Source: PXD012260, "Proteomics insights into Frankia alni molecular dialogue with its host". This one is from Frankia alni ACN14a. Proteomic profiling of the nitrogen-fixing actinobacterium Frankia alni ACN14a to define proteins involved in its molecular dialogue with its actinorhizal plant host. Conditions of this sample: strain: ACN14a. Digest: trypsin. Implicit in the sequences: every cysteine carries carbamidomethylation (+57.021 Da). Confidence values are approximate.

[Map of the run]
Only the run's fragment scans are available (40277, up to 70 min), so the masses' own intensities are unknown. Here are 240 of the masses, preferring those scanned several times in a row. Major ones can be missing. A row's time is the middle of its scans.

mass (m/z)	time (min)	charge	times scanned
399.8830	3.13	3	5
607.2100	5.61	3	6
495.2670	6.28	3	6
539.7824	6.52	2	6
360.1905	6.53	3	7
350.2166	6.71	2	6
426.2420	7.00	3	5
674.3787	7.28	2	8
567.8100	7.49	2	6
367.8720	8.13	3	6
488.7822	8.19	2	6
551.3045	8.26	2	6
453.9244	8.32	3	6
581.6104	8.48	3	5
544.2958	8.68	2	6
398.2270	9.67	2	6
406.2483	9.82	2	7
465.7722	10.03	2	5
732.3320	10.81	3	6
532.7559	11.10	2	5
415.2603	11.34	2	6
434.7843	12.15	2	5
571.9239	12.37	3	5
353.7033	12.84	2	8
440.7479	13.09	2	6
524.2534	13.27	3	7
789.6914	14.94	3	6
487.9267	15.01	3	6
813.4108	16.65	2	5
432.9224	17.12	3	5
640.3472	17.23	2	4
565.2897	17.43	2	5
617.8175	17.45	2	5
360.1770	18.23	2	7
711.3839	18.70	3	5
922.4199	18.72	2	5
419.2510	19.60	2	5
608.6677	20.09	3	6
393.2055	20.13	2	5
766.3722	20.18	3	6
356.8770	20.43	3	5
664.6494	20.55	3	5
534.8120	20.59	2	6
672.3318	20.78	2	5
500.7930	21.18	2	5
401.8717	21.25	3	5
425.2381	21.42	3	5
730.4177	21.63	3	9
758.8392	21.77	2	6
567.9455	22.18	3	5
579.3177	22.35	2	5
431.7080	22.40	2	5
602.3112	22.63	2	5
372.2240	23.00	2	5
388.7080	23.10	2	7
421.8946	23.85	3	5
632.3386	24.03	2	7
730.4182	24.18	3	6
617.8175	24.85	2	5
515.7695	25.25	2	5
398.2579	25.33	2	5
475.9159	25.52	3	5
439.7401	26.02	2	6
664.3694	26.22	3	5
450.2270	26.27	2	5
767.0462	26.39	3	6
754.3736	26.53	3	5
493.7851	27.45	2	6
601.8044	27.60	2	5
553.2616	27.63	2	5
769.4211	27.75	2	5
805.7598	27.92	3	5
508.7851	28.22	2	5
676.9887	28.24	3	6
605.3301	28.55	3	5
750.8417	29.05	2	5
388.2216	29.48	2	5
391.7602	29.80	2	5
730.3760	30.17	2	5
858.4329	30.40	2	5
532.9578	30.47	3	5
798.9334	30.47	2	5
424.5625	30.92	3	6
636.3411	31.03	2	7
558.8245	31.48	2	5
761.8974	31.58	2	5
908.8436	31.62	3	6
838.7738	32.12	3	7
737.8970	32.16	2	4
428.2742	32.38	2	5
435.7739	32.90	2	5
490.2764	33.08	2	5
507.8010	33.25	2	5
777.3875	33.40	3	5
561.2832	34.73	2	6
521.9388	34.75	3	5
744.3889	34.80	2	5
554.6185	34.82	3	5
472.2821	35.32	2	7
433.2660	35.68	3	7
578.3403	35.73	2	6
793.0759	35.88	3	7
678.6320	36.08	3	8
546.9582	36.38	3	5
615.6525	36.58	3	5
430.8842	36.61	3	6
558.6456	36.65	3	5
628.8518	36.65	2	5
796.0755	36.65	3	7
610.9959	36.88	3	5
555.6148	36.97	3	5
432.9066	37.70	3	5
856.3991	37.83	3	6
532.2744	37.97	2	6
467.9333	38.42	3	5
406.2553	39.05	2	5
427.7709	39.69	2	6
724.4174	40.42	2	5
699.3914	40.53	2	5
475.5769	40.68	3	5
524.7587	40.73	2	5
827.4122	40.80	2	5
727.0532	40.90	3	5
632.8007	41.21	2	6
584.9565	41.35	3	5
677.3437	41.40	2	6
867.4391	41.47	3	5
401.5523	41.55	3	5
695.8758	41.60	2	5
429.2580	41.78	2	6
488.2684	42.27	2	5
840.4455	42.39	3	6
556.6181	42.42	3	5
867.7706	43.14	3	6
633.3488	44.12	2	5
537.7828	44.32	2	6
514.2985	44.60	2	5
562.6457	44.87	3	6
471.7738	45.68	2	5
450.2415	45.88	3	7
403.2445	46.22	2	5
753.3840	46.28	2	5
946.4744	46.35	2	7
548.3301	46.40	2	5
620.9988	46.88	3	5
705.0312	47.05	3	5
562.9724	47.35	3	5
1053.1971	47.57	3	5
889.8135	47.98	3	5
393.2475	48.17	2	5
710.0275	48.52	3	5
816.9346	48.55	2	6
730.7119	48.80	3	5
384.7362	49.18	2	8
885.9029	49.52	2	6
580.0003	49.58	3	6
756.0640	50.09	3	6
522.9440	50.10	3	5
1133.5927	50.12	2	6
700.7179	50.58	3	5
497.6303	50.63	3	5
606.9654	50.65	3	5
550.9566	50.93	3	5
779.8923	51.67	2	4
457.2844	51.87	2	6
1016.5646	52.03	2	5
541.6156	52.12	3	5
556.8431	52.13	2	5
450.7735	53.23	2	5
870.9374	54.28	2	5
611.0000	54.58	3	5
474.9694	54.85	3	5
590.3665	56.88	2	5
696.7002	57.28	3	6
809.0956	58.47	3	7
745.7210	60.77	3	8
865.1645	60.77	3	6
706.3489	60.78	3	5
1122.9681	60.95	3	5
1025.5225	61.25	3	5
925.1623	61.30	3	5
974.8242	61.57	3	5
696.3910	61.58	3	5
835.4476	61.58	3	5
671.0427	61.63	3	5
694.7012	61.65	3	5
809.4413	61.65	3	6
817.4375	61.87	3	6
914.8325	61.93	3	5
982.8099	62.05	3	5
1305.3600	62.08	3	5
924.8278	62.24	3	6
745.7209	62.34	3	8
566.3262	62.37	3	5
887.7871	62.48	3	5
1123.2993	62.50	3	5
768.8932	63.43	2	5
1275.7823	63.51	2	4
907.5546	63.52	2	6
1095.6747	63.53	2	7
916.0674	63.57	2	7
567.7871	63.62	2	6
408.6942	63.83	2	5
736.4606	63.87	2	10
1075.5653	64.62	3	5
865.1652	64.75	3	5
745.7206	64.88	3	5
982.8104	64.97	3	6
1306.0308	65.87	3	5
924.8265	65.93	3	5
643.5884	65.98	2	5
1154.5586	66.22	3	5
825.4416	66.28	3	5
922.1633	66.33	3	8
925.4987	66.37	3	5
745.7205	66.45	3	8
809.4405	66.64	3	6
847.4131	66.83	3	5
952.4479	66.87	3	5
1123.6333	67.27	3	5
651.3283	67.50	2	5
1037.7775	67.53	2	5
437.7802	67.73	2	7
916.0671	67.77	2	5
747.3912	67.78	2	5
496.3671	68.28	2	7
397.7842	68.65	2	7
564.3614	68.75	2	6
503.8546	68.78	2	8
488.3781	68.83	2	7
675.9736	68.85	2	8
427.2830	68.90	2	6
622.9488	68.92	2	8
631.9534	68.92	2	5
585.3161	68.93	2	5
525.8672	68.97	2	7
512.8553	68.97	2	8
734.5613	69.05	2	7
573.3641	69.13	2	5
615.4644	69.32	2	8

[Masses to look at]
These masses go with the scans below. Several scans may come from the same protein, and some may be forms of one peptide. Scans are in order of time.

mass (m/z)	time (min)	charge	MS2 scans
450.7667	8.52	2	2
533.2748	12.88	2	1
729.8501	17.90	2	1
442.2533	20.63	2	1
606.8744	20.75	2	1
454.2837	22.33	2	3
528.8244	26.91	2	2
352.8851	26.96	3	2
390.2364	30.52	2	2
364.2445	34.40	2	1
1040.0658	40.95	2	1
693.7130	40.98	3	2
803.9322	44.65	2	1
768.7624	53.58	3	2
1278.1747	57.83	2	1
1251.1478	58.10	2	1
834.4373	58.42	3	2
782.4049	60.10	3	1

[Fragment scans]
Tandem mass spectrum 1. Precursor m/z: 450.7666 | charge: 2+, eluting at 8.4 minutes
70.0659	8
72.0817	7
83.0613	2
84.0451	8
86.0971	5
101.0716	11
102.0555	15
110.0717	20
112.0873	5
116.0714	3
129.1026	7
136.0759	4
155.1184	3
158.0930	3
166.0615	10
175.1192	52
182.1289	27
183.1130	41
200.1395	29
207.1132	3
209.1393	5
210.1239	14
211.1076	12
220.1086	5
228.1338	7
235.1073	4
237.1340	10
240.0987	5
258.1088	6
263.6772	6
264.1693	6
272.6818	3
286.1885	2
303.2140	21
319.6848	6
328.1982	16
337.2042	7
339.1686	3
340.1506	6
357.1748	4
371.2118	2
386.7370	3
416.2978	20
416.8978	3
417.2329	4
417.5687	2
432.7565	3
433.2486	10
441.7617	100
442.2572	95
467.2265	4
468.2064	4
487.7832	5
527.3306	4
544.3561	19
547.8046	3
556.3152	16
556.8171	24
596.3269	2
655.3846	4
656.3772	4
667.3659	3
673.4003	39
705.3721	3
Candidate: QVEQIKR (prob. 99%)
From: Large ribosomal subunit protein bL9 (rplI, Q0RAR7)
Assignments: 72.08 immonium V; 84.05 immonium E-H2O; 86.10 immonium L/I; 101.07 a1; 102.06 immonium E; 112.09 immonium R-NH3; 158.09 y1-NH3; 175.12 y1; 200.14 a2; 210.12 b2-H2O; 211.11 b2-NH3; 228.13 b2; 240.10 internal EQ-H2O; 258.11 internal EQ; 264.17 y4-NH3 2+; 272.68 y4 2+; 286.19 y2-NH3; 303.21 y2; 328.20 y5-H2O 2+; 337.20 y5 2+; 339.17 b3-H2O; 340.15 b3-NH3; 357.17 b3; 386.74 y6 2+; 416.30 y3; 441.76 prec-H2O 2+; 442.26 prec-NH3 2+; 467.23 b4-H2O; 468.21 b4-NH3; 527.33 y4-NH3; 544.36 y4; 655.38 y5-H2O; 656.38 y5-NH3; 673.40 y5

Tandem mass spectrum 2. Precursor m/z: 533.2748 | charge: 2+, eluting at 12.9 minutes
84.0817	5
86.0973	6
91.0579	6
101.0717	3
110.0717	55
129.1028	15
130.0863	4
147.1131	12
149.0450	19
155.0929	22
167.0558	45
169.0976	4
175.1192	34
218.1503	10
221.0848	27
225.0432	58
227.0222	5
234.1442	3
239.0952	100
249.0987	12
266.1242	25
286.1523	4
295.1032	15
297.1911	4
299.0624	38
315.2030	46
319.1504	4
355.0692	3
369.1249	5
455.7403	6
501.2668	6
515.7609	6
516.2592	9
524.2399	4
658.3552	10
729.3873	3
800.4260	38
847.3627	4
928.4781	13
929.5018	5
Candidate: HQAATGPLDR (prob. 99%)
From: OmpR/PhoB-type domain-containing protein (FRAAL3044, Q0RLB7)
Assignments: 86.10 immonium L/I; 101.07 immonium Q; 110.07 immonium H; 175.12 y1; 249.10 b2-NH3; 266.12 b2; 319.15 b3-H2O; 455.74 y9-H2O 2+; 658.36 y6; 729.39 y7; 800.43 y8; 928.48 y9

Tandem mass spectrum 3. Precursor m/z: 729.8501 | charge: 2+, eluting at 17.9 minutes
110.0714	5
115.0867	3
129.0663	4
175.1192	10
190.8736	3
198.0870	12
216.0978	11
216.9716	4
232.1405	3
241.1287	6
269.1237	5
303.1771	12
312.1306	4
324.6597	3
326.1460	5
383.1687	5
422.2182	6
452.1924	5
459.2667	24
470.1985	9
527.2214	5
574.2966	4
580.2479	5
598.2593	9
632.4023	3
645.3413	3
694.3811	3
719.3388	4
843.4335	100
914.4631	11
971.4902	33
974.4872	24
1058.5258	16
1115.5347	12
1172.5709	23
Candidate: AGSAGGSGAPTADGVAGR (prob. 99%)
From: OmpR/PhoB-type domain-containing protein (FRAAL3044, Q0RLB7)
Assignments: 129.07 b2; 175.12 y1; 198.09 b3-H2O; 216.10 b3; 232.14 y2; 269.12 b4-H2O; 303.18 y3; 326.15 b5-H2O; 383.17 b6-H2O; 422.22 y9 2+; 459.27 y5; 470.20 b7-H2O; 527.22 b8-H2O; 574.30 y6; 598.26 b9-H2O; 645.34 y7; 843.43 y9; 914.46 y10; 971.49 y11; 1058.53 y12; 1115.53 y13; 1172.57 y14

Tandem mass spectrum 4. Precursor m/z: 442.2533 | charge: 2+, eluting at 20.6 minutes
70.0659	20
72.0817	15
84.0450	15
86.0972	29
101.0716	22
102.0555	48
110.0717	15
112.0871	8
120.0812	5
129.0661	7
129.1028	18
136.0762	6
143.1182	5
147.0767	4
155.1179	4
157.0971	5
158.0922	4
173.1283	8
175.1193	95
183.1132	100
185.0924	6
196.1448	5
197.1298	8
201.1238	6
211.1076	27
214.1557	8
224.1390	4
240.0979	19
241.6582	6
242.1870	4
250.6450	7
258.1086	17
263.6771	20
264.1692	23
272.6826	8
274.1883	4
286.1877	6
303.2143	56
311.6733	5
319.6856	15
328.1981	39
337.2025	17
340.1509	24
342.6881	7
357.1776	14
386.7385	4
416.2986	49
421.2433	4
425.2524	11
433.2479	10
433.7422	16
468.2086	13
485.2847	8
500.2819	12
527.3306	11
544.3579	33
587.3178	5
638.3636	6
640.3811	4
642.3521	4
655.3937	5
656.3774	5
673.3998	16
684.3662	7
Against scan 1, the neutral mass is about 17.03 Da lighter. The peaks in common include scan 1's y1, y2, y3, y4, y4 2+, y5, y5 2+ and y6 2+. Moved by the same mass: that scan's b2 to 211.11, b3 to 340.15.
Candidate: (-17.03)-QVEQIKR (prob. 99%)
From: Large ribosomal subunit protein bL9 (rplI, Q0RAR7)
Assignments: 72.08 immonium V; 84.05 a1; 86.10 immonium L/I; 101.07 immonium Q; 102.06 immonium E; 112.09 immonium R-NH3; 158.09 y1-NH3; 175.12 y1; 183.11 a2; 211.11 b2; 240.10 internal EQ-H2O; 242.19 internal IK; 258.11 internal EQ; 264.17 y4-NH3 2+; 272.68 y4 2+; 286.19 y2-NH3; 303.21 y2; 328.20 y5-H2O 2+; 337.20 y5 2+; 340.15 b3; 357.18 internal VEQ; 386.74 y6 2+; 416.30 y3; 433.25 prec-H2O 2+; 433.74 prec-NH3 2+; 468.21 b4; 527.33 y4-NH3; 544.36 y4; 655.39 y5-H2O; 656.38 y5-NH3; 673.40 y5

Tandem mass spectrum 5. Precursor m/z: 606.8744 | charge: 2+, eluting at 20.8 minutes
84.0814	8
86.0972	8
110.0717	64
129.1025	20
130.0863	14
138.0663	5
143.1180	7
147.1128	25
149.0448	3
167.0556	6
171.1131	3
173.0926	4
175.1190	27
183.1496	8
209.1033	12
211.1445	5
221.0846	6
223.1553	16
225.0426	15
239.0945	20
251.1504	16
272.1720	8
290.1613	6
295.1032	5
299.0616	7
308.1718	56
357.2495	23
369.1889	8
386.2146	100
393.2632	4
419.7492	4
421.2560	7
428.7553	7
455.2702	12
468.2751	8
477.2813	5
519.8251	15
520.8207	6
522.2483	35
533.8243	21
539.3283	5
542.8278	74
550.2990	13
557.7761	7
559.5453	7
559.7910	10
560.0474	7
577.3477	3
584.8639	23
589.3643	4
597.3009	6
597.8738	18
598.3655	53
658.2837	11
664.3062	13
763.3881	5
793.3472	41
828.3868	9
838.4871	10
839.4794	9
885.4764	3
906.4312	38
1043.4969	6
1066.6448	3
Candidate: RRVELTTPIK (prob. 90%)
From: Large ribosomal subunit protein bL9 (rplI, Q0RAR7)
Assignments: 84.08 immonium K-NH3; 86.10 immonium L/I; 129.10 y1-H2O; 130.09 y1-NH3; 147.11 y1; 357.25 y3; 419.75 b7-H2O 2+; 428.76 b7 2+; 468.28 b8-H2O 2+; 477.28 b8 2+; 519.83 y9-H2O 2+; 533.82 b9 2+; 597.87 prec-H2O 2+; 598.37 prec-NH3 2+; 838.49 b7-H2O; 839.48 b7-NH3; 1066.64 b9
Another precursor seems to contribute: VAHIEYDPNR (2+, m/z 607.30): 171.11 b2; 175.12 y1; 308.17 b3; 386.21 y3; 421.26 b4; 550.30 b5; 664.31 y5; 793.35 y6; 828.39 b7; 906.43 y7; 1043.50 y8

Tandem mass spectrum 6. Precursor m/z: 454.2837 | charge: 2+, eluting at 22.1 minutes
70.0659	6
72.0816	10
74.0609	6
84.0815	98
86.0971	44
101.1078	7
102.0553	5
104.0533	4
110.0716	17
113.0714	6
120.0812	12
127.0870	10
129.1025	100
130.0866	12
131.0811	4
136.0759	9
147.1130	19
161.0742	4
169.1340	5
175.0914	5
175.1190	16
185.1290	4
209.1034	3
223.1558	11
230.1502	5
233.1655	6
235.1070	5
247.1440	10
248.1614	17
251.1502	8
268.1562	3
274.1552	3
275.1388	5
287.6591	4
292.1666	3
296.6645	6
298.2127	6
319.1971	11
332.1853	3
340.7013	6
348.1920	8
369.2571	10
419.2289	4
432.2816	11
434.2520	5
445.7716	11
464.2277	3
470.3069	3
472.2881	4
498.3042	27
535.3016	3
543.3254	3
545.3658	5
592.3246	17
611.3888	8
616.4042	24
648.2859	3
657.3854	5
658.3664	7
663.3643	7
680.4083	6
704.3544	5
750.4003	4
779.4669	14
Candidate: KYAILATK (prob. 99%)
From: Large ribosomal subunit protein bL9 (rplI, Q0RAR7)
Assignments: 74.06 immonium T; 84.08 immonium K-NH3; 86.10 immonium L/I; 101.11 a1; 129.10 y1-H2O; 130.09 y1-NH3; 136.08 immonium Y; 147.11 y1; 230.15 y2-H2O; 248.16 y2; 274.16 b2-H2O; 275.14 b2-NH3; 292.17 b2; 298.21 internal AIL; 319.20 y3; 348.19 internal YAI; 432.28 y4; 445.77 prec-NH3 2+; 545.37 y5; 616.40 y6; 779.47 y7

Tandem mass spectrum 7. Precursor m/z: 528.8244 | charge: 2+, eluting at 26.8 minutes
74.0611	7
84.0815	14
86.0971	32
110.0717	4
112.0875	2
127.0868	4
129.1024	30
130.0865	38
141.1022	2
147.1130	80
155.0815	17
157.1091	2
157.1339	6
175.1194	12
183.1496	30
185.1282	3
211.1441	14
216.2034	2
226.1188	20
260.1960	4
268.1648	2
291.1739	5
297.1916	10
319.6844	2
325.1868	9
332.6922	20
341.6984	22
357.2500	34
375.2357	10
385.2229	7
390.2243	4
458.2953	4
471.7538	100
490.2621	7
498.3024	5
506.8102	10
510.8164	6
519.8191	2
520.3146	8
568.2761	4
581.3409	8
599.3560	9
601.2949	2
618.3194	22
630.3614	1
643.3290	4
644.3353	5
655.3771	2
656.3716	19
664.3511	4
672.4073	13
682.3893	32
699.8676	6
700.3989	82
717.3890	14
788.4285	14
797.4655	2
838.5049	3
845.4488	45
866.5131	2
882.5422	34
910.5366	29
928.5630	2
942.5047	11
Compared with scan 5, this peptide measures about 156.10 Da lighter. Recurring here: scan 5's y1 and y3. Shifted by that mass: scan 5's b9 to 910.54 (b8 here).
Candidate: RVELTTPIK (prob. 99%)
From: Large ribosomal subunit protein bL9 (rplI, Q0RAR7)
Assignments: 74.06 immonium T; 84.08 immonium K-NH3; 86.10 immonium L/I; 112.09 immonium R-NH3; 129.10 y1-H2O; 130.09 y1-NH3; 147.11 y1; 260.20 y2; 291.17 b5-H2O 2+; 341.70 b6-H2O 2+; 357.25 y3; 385.22 b3; 390.22 b7-H2O 2+; 458.30 y4; 498.30 b4; 519.82 prec-H2O 2+; 520.31 prec-NH3 2+; 581.34 b5-H2O; 599.36 b5; 672.41 a6; 682.39 b6-H2O; 700.40 b6; 797.47 b7; 882.54 y8-H2O; 910.54 b8
Another precursor seems to contribute: IPGAVQDTVR (2+, m/z 528.30): 175.12 y1; 211.14 b2; 268.16 b3; 375.24 y3; 490.26 y4; 618.32 y5; 717.39 y6; 788.43 y7; 845.45 y8; 942.50 y9

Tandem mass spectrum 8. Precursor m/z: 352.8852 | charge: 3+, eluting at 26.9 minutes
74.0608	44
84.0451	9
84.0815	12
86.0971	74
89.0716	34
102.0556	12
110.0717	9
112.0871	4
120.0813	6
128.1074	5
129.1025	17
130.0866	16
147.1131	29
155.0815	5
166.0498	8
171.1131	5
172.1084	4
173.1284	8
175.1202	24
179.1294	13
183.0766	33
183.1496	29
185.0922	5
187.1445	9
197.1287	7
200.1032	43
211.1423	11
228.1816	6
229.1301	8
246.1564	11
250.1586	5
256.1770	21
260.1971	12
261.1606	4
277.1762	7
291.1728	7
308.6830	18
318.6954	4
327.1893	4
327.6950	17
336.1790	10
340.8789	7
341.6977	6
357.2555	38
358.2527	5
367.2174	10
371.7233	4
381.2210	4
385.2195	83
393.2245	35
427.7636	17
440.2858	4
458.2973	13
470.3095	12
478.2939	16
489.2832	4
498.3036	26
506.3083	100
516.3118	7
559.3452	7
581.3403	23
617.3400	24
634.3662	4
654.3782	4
Same neutral mass as scan 7, at another charge and at about the same time. Recurring here: scan 7's b3, b4, y1, y2 and y4.
Candidate: RVELTTPIK (prob. 99%)
From: Large ribosomal subunit protein bL9 (rplI, Q0RAR7)
Assignments: 74.06 y1 2+; 84.05 immonium E-H2O; 84.08 immonium K-NH3; 86.10 immonium L/I; 102.06 immonium E; 112.09 immonium R-NH3; 129.10 y1-H2O; 130.09 y1-NH3; 147.11 y1; 179.13 y3 2+; 228.18 a2; 256.18 b2; 260.20 y2; 291.17 b5-H2O 2+; 341.70 b6-H2O 2+; 385.22 b3; 440.29 y4-H2O; 458.30 y4; 470.31 a4; 498.30 b4; 559.35 y5; 581.34 b5-H2O

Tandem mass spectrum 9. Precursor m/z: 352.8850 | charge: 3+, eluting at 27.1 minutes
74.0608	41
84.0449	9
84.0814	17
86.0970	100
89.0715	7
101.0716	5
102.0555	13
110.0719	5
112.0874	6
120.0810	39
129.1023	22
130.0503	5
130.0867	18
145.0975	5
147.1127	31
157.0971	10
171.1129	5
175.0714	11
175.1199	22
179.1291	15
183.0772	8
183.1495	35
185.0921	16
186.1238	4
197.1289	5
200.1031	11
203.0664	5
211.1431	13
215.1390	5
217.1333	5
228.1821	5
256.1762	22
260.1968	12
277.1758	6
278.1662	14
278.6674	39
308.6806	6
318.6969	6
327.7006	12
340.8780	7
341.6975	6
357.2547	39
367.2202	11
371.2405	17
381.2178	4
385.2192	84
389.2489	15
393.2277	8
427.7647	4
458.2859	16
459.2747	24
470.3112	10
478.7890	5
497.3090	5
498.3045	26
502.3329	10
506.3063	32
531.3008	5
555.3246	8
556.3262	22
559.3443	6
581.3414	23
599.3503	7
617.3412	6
Same precursor as scan 8 and at about the same time. The peaks in common include that scan's b2, b3, b4, y1, y1 2+, y2, y3 2+ and y5.
Candidate: RVELTTPIK (prob. 99%)
From: Large ribosomal subunit protein bL9 (rplI, Q0RAR7)
Assignments: 74.06 y1 2+; 84.04 immonium E-H2O; 84.08 immonium K-NH3; 86.10 immonium L/I; 102.06 immonium E; 112.09 immonium R-NH3; 120.08 b2-NH3 2+; 129.10 y1-H2O; 130.09 y1-NH3; 147.11 y1; 179.13 y3 2+; 183.15 internal PI-CO; 197.13 internal LT-H2O; 211.14 internal PI; 215.14 internal LT; 228.18 a2; 256.18 b2; 260.20 y2; 341.70 b6-H2O 2+; 385.22 b3; 470.31 a4; 498.30 b4; 559.34 y5; 581.34 b5-H2O; 599.35 b5

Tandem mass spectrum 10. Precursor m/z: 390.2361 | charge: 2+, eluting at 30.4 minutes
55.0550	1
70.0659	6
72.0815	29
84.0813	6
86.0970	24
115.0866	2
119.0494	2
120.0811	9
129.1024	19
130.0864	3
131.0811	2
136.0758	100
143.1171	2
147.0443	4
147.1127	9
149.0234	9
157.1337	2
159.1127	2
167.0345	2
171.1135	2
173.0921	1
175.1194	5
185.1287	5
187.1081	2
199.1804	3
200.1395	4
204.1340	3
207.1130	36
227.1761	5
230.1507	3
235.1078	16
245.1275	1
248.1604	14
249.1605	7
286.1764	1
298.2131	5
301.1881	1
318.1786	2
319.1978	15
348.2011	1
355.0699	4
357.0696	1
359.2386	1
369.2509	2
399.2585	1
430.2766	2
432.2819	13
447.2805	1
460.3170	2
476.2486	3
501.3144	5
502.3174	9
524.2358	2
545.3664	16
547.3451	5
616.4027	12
Compared with scan 6, this peptide measures about 128.10 Da lighter. Shared peaks include scan 6's y1, y2, y3, y4, y5 and y6.
Candidate: YAILATK (prob. 99%)
From: Large ribosomal subunit protein bL9 (rplI, Q0RAR7)
Assignments: 84.08 immonium K-NH3; 86.10 immonium L/I; 129.10 y1-H2O; 130.09 y1-NH3; 136.08 immonium Y; 147.11 y1; 157.13 internal AI-CO; 173.09 internal AT; 185.13 internal AI; 199.18 internal IL-CO; 207.11 a2; 227.18 internal IL; 230.15 y2-H2O; 235.11 b2; 248.16 y2; 286.18 internal LAT; 298.21 internal AIL; 301.19 y3-H2O; 319.20 y3; 369.25 internal AILA; 399.26 internal ILAT; 432.28 y4; 545.37 y5; 616.40 y6

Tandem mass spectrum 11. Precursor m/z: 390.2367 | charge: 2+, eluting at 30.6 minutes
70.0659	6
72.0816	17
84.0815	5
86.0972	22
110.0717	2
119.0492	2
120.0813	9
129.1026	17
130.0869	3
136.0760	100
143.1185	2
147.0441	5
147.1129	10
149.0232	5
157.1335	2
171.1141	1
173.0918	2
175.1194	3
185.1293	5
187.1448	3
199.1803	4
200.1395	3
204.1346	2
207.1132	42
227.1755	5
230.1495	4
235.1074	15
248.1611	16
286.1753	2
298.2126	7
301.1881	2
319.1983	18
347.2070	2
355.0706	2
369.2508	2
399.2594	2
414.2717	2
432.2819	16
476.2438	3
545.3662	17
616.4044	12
Same precursor as scan 10 and at about the same time. Shared peaks include scan 10's b2, y1, y2, y3, y4, y5 and y6.
Candidate: YAILATK (prob. 99%)
From: Large ribosomal subunit protein bL9 (rplI, Q0RAR7)
Assignments: 84.08 immonium K-NH3; 86.10 immonium L/I; 129.10 y1-H2O; 130.09 y1-NH3; 136.08 immonium Y; 147.11 y1; 157.13 internal AI-CO; 173.09 internal AT; 185.13 internal AI; 199.18 internal IL-CO; 207.11 a2; 227.18 internal IL; 230.15 y2-H2O; 235.11 b2; 248.16 y2; 286.18 internal LAT; 298.21 internal AIL; 301.19 y3-H2O; 319.20 y3; 369.25 internal AILA; 399.26 internal ILAT; 414.27 y4-H2O; 432.28 y4; 545.37 y5; 616.40 y6

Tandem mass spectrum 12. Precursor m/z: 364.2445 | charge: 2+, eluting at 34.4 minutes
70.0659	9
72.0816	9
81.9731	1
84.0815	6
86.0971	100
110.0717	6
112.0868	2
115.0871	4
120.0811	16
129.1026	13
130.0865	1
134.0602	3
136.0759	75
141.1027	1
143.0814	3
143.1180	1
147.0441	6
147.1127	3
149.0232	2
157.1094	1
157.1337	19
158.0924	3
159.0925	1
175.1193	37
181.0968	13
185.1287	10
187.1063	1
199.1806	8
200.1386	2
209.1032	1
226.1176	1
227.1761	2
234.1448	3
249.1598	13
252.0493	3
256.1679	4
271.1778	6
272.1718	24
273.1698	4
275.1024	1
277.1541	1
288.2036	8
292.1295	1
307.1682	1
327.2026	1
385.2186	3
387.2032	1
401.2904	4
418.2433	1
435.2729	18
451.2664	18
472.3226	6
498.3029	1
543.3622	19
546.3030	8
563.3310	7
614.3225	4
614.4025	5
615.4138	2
Candidate: LAAALLR (prob. 99%)
From: OmpR/PhoB-type domain-containing protein (FRAAL3044, Q0RLB7)
Assignments: 86.10 immonium L/I; 112.09 immonium R-NH3; 115.09 internal AA-CO; 143.08 internal AA; 157.11 y1-H2O; 157.13 a2; 158.09 y1-NH3; 175.12 y1; 185.13 b2; 199.18 internal LL-CO; 227.18 internal LL; 256.17 b3; 271.18 y2-NH3; 288.20 y2; 327.20 b4; 401.29 y3; 472.32 y4; 543.36 y5; 614.40 y6

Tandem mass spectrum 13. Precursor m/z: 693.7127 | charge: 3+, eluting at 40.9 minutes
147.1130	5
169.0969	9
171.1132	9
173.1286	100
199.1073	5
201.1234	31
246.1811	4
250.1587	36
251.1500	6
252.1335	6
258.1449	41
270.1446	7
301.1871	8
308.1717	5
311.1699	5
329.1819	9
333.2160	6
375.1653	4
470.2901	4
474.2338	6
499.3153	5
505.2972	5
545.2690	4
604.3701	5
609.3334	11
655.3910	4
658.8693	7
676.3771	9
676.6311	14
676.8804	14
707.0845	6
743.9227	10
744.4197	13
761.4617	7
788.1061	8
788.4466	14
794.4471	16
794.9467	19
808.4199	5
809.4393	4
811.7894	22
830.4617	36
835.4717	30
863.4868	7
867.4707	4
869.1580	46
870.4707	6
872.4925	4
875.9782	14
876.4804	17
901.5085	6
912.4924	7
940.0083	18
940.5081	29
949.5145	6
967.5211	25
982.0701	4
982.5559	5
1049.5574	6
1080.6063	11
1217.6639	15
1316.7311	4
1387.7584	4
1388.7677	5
Candidate: SLGAYTVAVHLHPEVTASVK (prob. 99%)
From: Large ribosomal subunit protein bL9 (rplI, Q0RAR7)
Assignments: 147.11 y1; 171.11 internal LG; 173.13 a2; 201.12 b2; 246.18 y2; 251.15 internal HL; 258.14 b3; 301.19 a4; 308.17 internal AVH; 311.17 b4-H2O; 329.18 b4; 333.22 y3; 474.23 b5-H2O; 505.30 y5; 604.37 y6; 609.33 y11 2+; 658.87 y12 2+; 743.92 y14 2+; 744.42 y14 2+ iso1; 794.45 y15 2+; 794.95 y15 2+ iso1; 830.46 y8; 867.47 y16-NH3 2+; 875.98 y16 2+; 876.48 y16 2+ iso1; 940.01 y18 2+; 940.51 y18 2+ iso1; 949.51 y9-H2O; 967.52 y9; 1080.61 y10; 1217.66 y11; 1316.73 y12; 1387.76 y13; 1388.77 y13 iso1

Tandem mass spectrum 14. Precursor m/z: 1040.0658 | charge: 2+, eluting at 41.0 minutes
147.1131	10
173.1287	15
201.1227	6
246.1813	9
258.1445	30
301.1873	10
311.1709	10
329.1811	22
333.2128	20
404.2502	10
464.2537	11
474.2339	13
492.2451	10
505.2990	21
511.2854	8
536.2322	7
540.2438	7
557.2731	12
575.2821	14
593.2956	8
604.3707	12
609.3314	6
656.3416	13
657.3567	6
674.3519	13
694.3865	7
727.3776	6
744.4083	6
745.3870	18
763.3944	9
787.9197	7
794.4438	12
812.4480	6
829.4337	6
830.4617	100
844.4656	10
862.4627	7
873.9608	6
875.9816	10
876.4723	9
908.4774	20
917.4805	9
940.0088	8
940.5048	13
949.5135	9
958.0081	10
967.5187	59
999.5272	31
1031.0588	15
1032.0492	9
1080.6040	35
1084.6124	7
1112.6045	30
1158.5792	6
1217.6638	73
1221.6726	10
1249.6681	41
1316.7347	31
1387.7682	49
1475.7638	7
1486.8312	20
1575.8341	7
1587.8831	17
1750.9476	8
Same neutral mass as scan 13, at another charge and at about the same time. The peaks in common include that scan's y10, y11, y11 2+, y12, y13, y15 2+, y16 2+ and y18 2+.
Candidate: SLGAYTVAVHLHPEVTASVK (prob. 99%)
From: Large ribosomal subunit protein bL9 (rplI, Q0RAR7)
Assignments: 147.11 y1; 173.13 a2; 201.12 b2; 246.18 y2; 258.14 b3; 301.19 a4; 311.17 b4-H2O; 329.18 b4; 333.21 y3; 404.25 y4; 464.25 a5; 474.23 b5-H2O; 492.25 b5; 505.30 y5; 575.28 b6-H2O; 593.30 b6; 604.37 y6; 609.33 y11 2+; 674.35 b7-H2O; 694.39 y13 2+; 745.39 b8-H2O; 763.39 b8; 787.92 b15 2+; 794.44 y15 2+; 812.45 y8-H2O; 829.43 b16-H2O 2+; 830.46 y8; 844.47 b9-H2O; 862.46 b9; 873.96 b17 2+; 875.98 y16 2+; 908.48 b18-H2O 2+; 917.48 b18 2+; 940.01 y18 2+; 940.50 y18 2+ iso1; 949.51 y9-H2O; 958.01 b19-H2O 2+; 967.52 y9; 999.53 b10; 1031.06 prec-H2O 2+; 1080.60 y10; 1084.61 a11; 1112.60 b11; 1217.66 y11; 1221.67 a12; 1249.67 b12; 1316.73 y12; 1387.77 y13; 1475.76 b14; 1486.83 y14; 1587.88 y15; 1750.95 y16

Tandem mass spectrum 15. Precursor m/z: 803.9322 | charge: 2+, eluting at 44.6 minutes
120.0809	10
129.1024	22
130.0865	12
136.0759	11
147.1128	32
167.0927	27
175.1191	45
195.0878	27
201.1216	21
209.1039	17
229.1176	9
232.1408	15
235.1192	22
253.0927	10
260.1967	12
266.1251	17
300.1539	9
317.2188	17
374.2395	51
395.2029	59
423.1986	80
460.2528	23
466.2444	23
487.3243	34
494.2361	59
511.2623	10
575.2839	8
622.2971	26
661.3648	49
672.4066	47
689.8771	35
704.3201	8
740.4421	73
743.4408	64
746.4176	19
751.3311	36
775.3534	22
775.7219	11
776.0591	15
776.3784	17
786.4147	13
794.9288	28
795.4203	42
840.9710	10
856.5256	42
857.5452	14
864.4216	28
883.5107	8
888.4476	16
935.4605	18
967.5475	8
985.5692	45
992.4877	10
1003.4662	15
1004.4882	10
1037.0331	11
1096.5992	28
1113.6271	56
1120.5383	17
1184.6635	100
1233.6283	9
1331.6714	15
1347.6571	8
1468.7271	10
Candidate: DLGHAQEIAGQLGGLK (prob. 99%)
From: Large ribosomal subunit protein bL9 (rplI, Q0RAR7)
Assignments: 129.10 y1-H2O; 130.09 y1-NH3; 147.11 y1; 167.09 internal GH-CO; 195.09 internal GH; 201.12 a2; 209.10 internal HA; 229.12 b2; 260.20 y2; 266.13 internal GHA; 317.22 y3; 374.24 y4; 395.20 a4; 423.20 b4; 466.24 a5; 487.32 y5; 494.24 b5; 622.30 b6; 661.36 y13 2+; 672.41 y7; 689.88 y14 2+; 743.44 y8; 746.42 y15 2+; 751.33 b7; 794.93 prec-H2O 2+; 795.42 prec-NH3 2+; 856.53 y9; 864.42 b8; 935.46 b9; 985.57 y10; 992.49 b10; 1096.60 y11-NH3; 1113.63 y11; 1120.54 b11; 1184.66 y12; 1233.63 b12; 1347.66 b14

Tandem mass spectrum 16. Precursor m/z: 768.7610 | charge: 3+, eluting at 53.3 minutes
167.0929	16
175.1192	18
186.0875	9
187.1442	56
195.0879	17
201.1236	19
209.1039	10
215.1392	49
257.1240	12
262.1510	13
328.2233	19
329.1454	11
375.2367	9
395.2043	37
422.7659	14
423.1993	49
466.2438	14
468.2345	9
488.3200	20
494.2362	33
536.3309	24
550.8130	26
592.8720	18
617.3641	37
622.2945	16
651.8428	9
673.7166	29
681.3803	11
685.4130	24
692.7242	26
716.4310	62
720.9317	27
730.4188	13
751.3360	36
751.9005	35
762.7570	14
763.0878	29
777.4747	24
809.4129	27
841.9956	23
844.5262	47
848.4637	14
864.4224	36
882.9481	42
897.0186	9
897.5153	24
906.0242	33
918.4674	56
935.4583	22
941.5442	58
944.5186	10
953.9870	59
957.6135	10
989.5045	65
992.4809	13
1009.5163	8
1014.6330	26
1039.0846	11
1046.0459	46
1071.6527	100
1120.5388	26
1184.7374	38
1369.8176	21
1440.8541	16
Relative to scan 15, the neutral mass is about 697.41 Da heavier. Recurring here: that scan's b4, b5, b6, b7, b8, b9, b10 and b11. Moved by the same mass: that scan's y1 to 844.53 (y7 here), y2 to 957.61 (y8 here), y3 to 1014.63 (y9 here), y4 to 1071.65 (y10 here), y5 to 1184.74 (y11 here).
Candidate: DLGHAQEIAGQLGGLKVELISR (prob. 99%)
From: Large ribosomal subunit protein bL9 (rplI, Q0RAR7)
Assignments: 167.09 internal GH-CO; 175.12 y1; 186.09 internal GQ; 195.09 internal GH; 201.12 a2; 209.10 internal HA; 257.12 internal AGQ; 262.15 y2; 329.15 internal AQE; 375.24 y3; 395.20 a4; 422.77 y7 2+; 423.20 b4; 466.24 a5; 468.23 b9 2+; 488.32 y4; 494.24 b5; 536.33 y10 2+; 592.87 y11 2+; 617.36 y5; 622.29 b6; 673.72 y19 3+; 685.41 y13 2+; 692.72 y20 3+; 716.43 y6; 720.93 y14 2+; 730.42 y21 3+; 751.34 b7; 762.76 prec-H2O 3+; 763.09 prec-NH3 3+; 777.47 y15 2+; 842.00 y16 2+; 844.53 y7; 864.42 b8; 897.02 y17-H2O 2+; 897.52 y17-NH3 2+; 906.02 y17 2+; 935.46 b9; 941.54 y18 2+; 957.61 y8; 992.48 b10; 1014.63 y9; 1071.65 y10; 1120.54 b11; 1184.74 y11; 1369.82 y13; 1440.85 y14

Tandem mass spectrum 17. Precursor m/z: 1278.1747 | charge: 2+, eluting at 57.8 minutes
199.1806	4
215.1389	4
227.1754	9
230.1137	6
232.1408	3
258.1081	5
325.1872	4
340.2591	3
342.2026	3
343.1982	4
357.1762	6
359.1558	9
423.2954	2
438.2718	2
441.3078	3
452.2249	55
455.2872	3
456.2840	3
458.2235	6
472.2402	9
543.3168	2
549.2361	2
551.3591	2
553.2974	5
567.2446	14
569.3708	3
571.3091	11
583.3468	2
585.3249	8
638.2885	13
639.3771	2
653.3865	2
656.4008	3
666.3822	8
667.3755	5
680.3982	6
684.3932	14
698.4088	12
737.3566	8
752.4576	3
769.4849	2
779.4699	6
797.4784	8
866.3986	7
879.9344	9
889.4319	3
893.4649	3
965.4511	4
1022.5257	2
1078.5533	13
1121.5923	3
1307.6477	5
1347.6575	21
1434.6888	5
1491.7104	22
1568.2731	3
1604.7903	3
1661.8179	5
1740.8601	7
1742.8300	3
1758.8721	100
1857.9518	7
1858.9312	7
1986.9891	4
Candidate: LILTQEVPGLGSPGDIVEVAN(+0.98)GYGR (prob. 99%)
From: Large ribosomal subunit protein bL9 (rplI, Q0RAR7)
Assignments: 199.18 a2; 215.14 internal LT; 227.18 b2; 230.11 internal TQ; 232.14 y2; 258.11 internal QE; 325.19 internal PGLG; 340.26 b3; 342.20 internal IVE; 343.20 internal LTQ; 357.18 internal QEV; 359.16 internal TQE; 423.30 b4-H2O; 441.31 b4; 452.22 y4; 456.28 internal ILTQ; 458.22 internal TQEV; 472.24 internal LTQE; 551.36 b5-H2O; 567.24 y5; 569.37 b5; 638.29 y6; 680.40 b6-H2O; 698.41 b6; 737.36 y7; 769.48 a7; 779.47 b7-H2O; 797.48 b7; 866.40 y8; 879.93 y18 2+; 1078.55 y10; 1347.66 y13; 1434.69 y14; 1491.71 y15; 1604.79 y16; 1661.82 y17; 1740.86 y18-H2O; 1758.87 y18; 1857.95 y19; 1986.99 y20

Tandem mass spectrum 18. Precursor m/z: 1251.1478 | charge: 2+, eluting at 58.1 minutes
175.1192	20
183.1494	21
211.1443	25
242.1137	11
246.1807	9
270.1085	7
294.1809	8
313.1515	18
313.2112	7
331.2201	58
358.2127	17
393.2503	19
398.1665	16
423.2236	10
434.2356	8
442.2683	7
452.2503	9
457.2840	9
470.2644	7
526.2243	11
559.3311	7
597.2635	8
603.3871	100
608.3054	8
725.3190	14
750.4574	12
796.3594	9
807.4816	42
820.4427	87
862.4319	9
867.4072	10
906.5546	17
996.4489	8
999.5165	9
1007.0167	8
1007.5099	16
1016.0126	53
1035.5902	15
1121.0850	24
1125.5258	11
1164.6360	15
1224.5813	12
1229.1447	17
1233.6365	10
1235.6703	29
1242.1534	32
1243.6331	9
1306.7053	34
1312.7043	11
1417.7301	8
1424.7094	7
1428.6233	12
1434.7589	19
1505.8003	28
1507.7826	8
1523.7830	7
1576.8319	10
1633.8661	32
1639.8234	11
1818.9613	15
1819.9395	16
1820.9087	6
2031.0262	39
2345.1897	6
Candidate: LFGSVTAADVVEAVTAAGGPELDRR (prob. 90%)
From: Large ribosomal subunit protein bL9 (rplI, Q0RAR7)
Assignments: 175.12 y1; 313.21 y2-H2O; 331.22 y2; 559.33 y4; 820.44 y16 2+; 862.43 b9; 999.52 y20 2+; 1121.09 y23 2+; 1242.15 prec-H2O 2+; 1312.70 y13; 1424.71 y14-NH3; 1523.78 y15-NH3
Another precursor seems to contribute: ASTPLPDGQGAAQAAEEVGFPLFVK (2+, m/z 1250.64): 246.18 y2; 393.25 y3; 470.26 b5; 603.39 y5; 750.46 y6; 807.48 y7; 1035.59 y9; 1164.64 y10; 1235.67 y11; 1306.71 y12; 1434.76 y13; 1505.80 y14; 1576.83 y15; 1633.87 y16; 2031.03 y20

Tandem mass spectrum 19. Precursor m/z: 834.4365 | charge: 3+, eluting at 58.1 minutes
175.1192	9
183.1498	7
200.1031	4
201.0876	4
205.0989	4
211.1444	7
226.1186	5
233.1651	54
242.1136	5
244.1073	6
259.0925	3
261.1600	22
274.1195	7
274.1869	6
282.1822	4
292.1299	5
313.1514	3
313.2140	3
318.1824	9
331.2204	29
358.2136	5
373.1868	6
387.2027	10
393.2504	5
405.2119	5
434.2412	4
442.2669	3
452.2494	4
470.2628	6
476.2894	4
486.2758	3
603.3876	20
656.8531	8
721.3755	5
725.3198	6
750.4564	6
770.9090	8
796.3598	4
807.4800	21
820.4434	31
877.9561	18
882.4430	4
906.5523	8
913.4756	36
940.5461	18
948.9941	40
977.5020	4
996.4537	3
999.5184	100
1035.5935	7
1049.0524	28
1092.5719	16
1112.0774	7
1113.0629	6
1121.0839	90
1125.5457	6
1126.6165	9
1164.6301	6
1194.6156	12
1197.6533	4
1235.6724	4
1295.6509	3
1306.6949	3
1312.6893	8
The same neutral mass as scan 18, at another charge and at about the same time. Shared peaks include scan 18's y1, y2, y13, y16 2+, y20 2+ and y23 2+.
Candidate: LFGSVTAADVVEAVTAAGGPELDRR (prob. 99%)
From: Large ribosomal subunit protein bL9 (rplI, Q0RAR7)
Assignments: 175.12 y1; 200.10 internal AAG; 201.09 internal EA; 205.10 internal FG; 233.17 a2; 261.16 b2; 274.12 internal FGS-H2O; 292.13 internal FGS; 318.18 b3; 331.22 y2; 387.20 b4-H2O; 405.21 b4; 486.28 b5-H2O; 656.85 y13 2+; 721.38 y14 2+; 770.91 y15 2+; 820.44 y16 2+; 877.96 y17 2+; 882.44 y8-NH3; 913.48 y18 2+; 948.99 y19 2+; 999.52 y20 2+; 1049.05 y21 2+; 1092.57 y22 2+; 1112.08 y23-H2O 2+; 1121.08 y23 2+; 1194.62 y24 2+; 1312.69 y13

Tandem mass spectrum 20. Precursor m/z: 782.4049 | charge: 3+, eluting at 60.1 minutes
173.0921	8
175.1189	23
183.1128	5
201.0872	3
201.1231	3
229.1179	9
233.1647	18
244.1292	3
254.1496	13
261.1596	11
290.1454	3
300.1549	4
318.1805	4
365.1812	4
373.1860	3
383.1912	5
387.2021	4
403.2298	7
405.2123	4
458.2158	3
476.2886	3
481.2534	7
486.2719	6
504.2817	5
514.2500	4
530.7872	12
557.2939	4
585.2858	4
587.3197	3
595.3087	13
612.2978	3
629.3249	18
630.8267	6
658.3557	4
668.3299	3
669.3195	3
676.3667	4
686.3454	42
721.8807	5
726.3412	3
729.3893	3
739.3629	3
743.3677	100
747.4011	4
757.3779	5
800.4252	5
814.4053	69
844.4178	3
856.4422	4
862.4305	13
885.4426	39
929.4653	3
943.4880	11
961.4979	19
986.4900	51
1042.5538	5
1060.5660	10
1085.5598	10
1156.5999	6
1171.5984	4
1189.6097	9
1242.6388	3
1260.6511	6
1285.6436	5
Compared with scan 18, this peptide measures about 156.09 Da lighter. Shared peaks include that scan's b9 and y1. Moved by the same mass: that scan's y13 to 1156.60 (y12 here).
Candidate: LFGSVTAADVVEAVTAAGGPELDR (prob. 99%)
From: Large ribosomal subunit protein bL9 (rplI, Q0RAR7)
Assignments: 173.09 internal TA; 175.12 y1; 183.11 internal VT-H2O; 201.09 internal EA; 201.12 internal VT; 229.12 internal VE; 233.16 a2; 244.13 internal GSV; 261.16 b2; 290.15 y2; 300.15 internal VEA; 318.18 b3; 387.20 b4-H2O; 403.23 y3; 405.21 b4; 476.29 a5; 486.27 b5-H2O; 504.28 b5; 587.32 b6-H2O; 612.30 y5-NH3; 629.32 y5; 658.36 b7-H2O; 668.33 y6-H2O; 669.32 y6-NH3; 676.37 b7; 686.35 y6; 726.34 y7-NH3; 729.39 b8-H2O; 743.37 y7; 747.40 b8; 814.41 y8; 844.42 b9-H2O; 862.43 b9; 885.44 y9; 943.49 b10-H2O; 961.50 b10; 986.49 y10; 1042.55 b11-H2O; 1060.57 b11; 1085.56 y11; 1156.60 y12; 1171.60 b12-H2O; 1189.61 b12; 1242.64 b13-H2O; 1260.65 b13; 1285.64 y13

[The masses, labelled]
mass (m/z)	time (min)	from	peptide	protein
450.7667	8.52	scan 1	QVEQIKR	rplI
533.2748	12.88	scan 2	HQAATGPLDR	OmpR/PhoB-type domain-containing protein (Q0RLB7)
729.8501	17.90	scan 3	AGSAGGSGAPTADGVAGR	OmpR/PhoB-type domain-containing protein (Q0RLB7)
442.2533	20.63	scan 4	(-17.03)-QVEQIKR	rplI
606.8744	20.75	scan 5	RRVELTTPIK	rplI
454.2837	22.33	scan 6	KYAILATK	rplI
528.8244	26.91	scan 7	RVELTTPIK	rplI
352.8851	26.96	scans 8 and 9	RVELTTPIK	rplI
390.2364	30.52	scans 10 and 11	YAILATK	rplI
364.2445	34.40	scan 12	LAAALLR	OmpR/PhoB-type domain-containing protein (Q0RLB7)
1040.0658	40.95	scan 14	SLGAYTVAVHLHPEVTASVK	rplI
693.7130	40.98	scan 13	SLGAYTVAVHLHPEVTASVK	rplI
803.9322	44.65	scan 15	DLGHAQEIAGQLGGLK	rplI
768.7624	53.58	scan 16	DLGHAQEIAGQLGGLKVELISR	rplI
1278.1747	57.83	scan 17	LILTQEVPGLGSPGDIVEVAN(+0.98)GYGR	rplI
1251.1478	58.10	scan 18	LFGSVTAADVVEAVTAAGGPELDRR	rplI
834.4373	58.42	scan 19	LFGSVTAADVVEAVTAAGGPELDRR	rplI
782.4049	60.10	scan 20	LFGSVTAADVVEAVTAAGGPELDR	rplI

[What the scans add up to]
- Scans 1, 4, 5, 6, 7, 8, 9, 10, 11, 13, 14, 15, 16, 17, 18, 19 and 20: 11 peptides of Large ribosomal subunit protein bL9 (rplI, Q0RAR7). These scans cover residues 3-27, 34-41, 46-52, 61-82 and 89-142 of its 148 residues.
- Scans 2, 3 and 12: 3 peptides of OmpR/PhoB-type domain-containing protein (FRAAL3044, Q0RLB7). These scans cover residues 262-289 and 752-758 of its 1158 residues.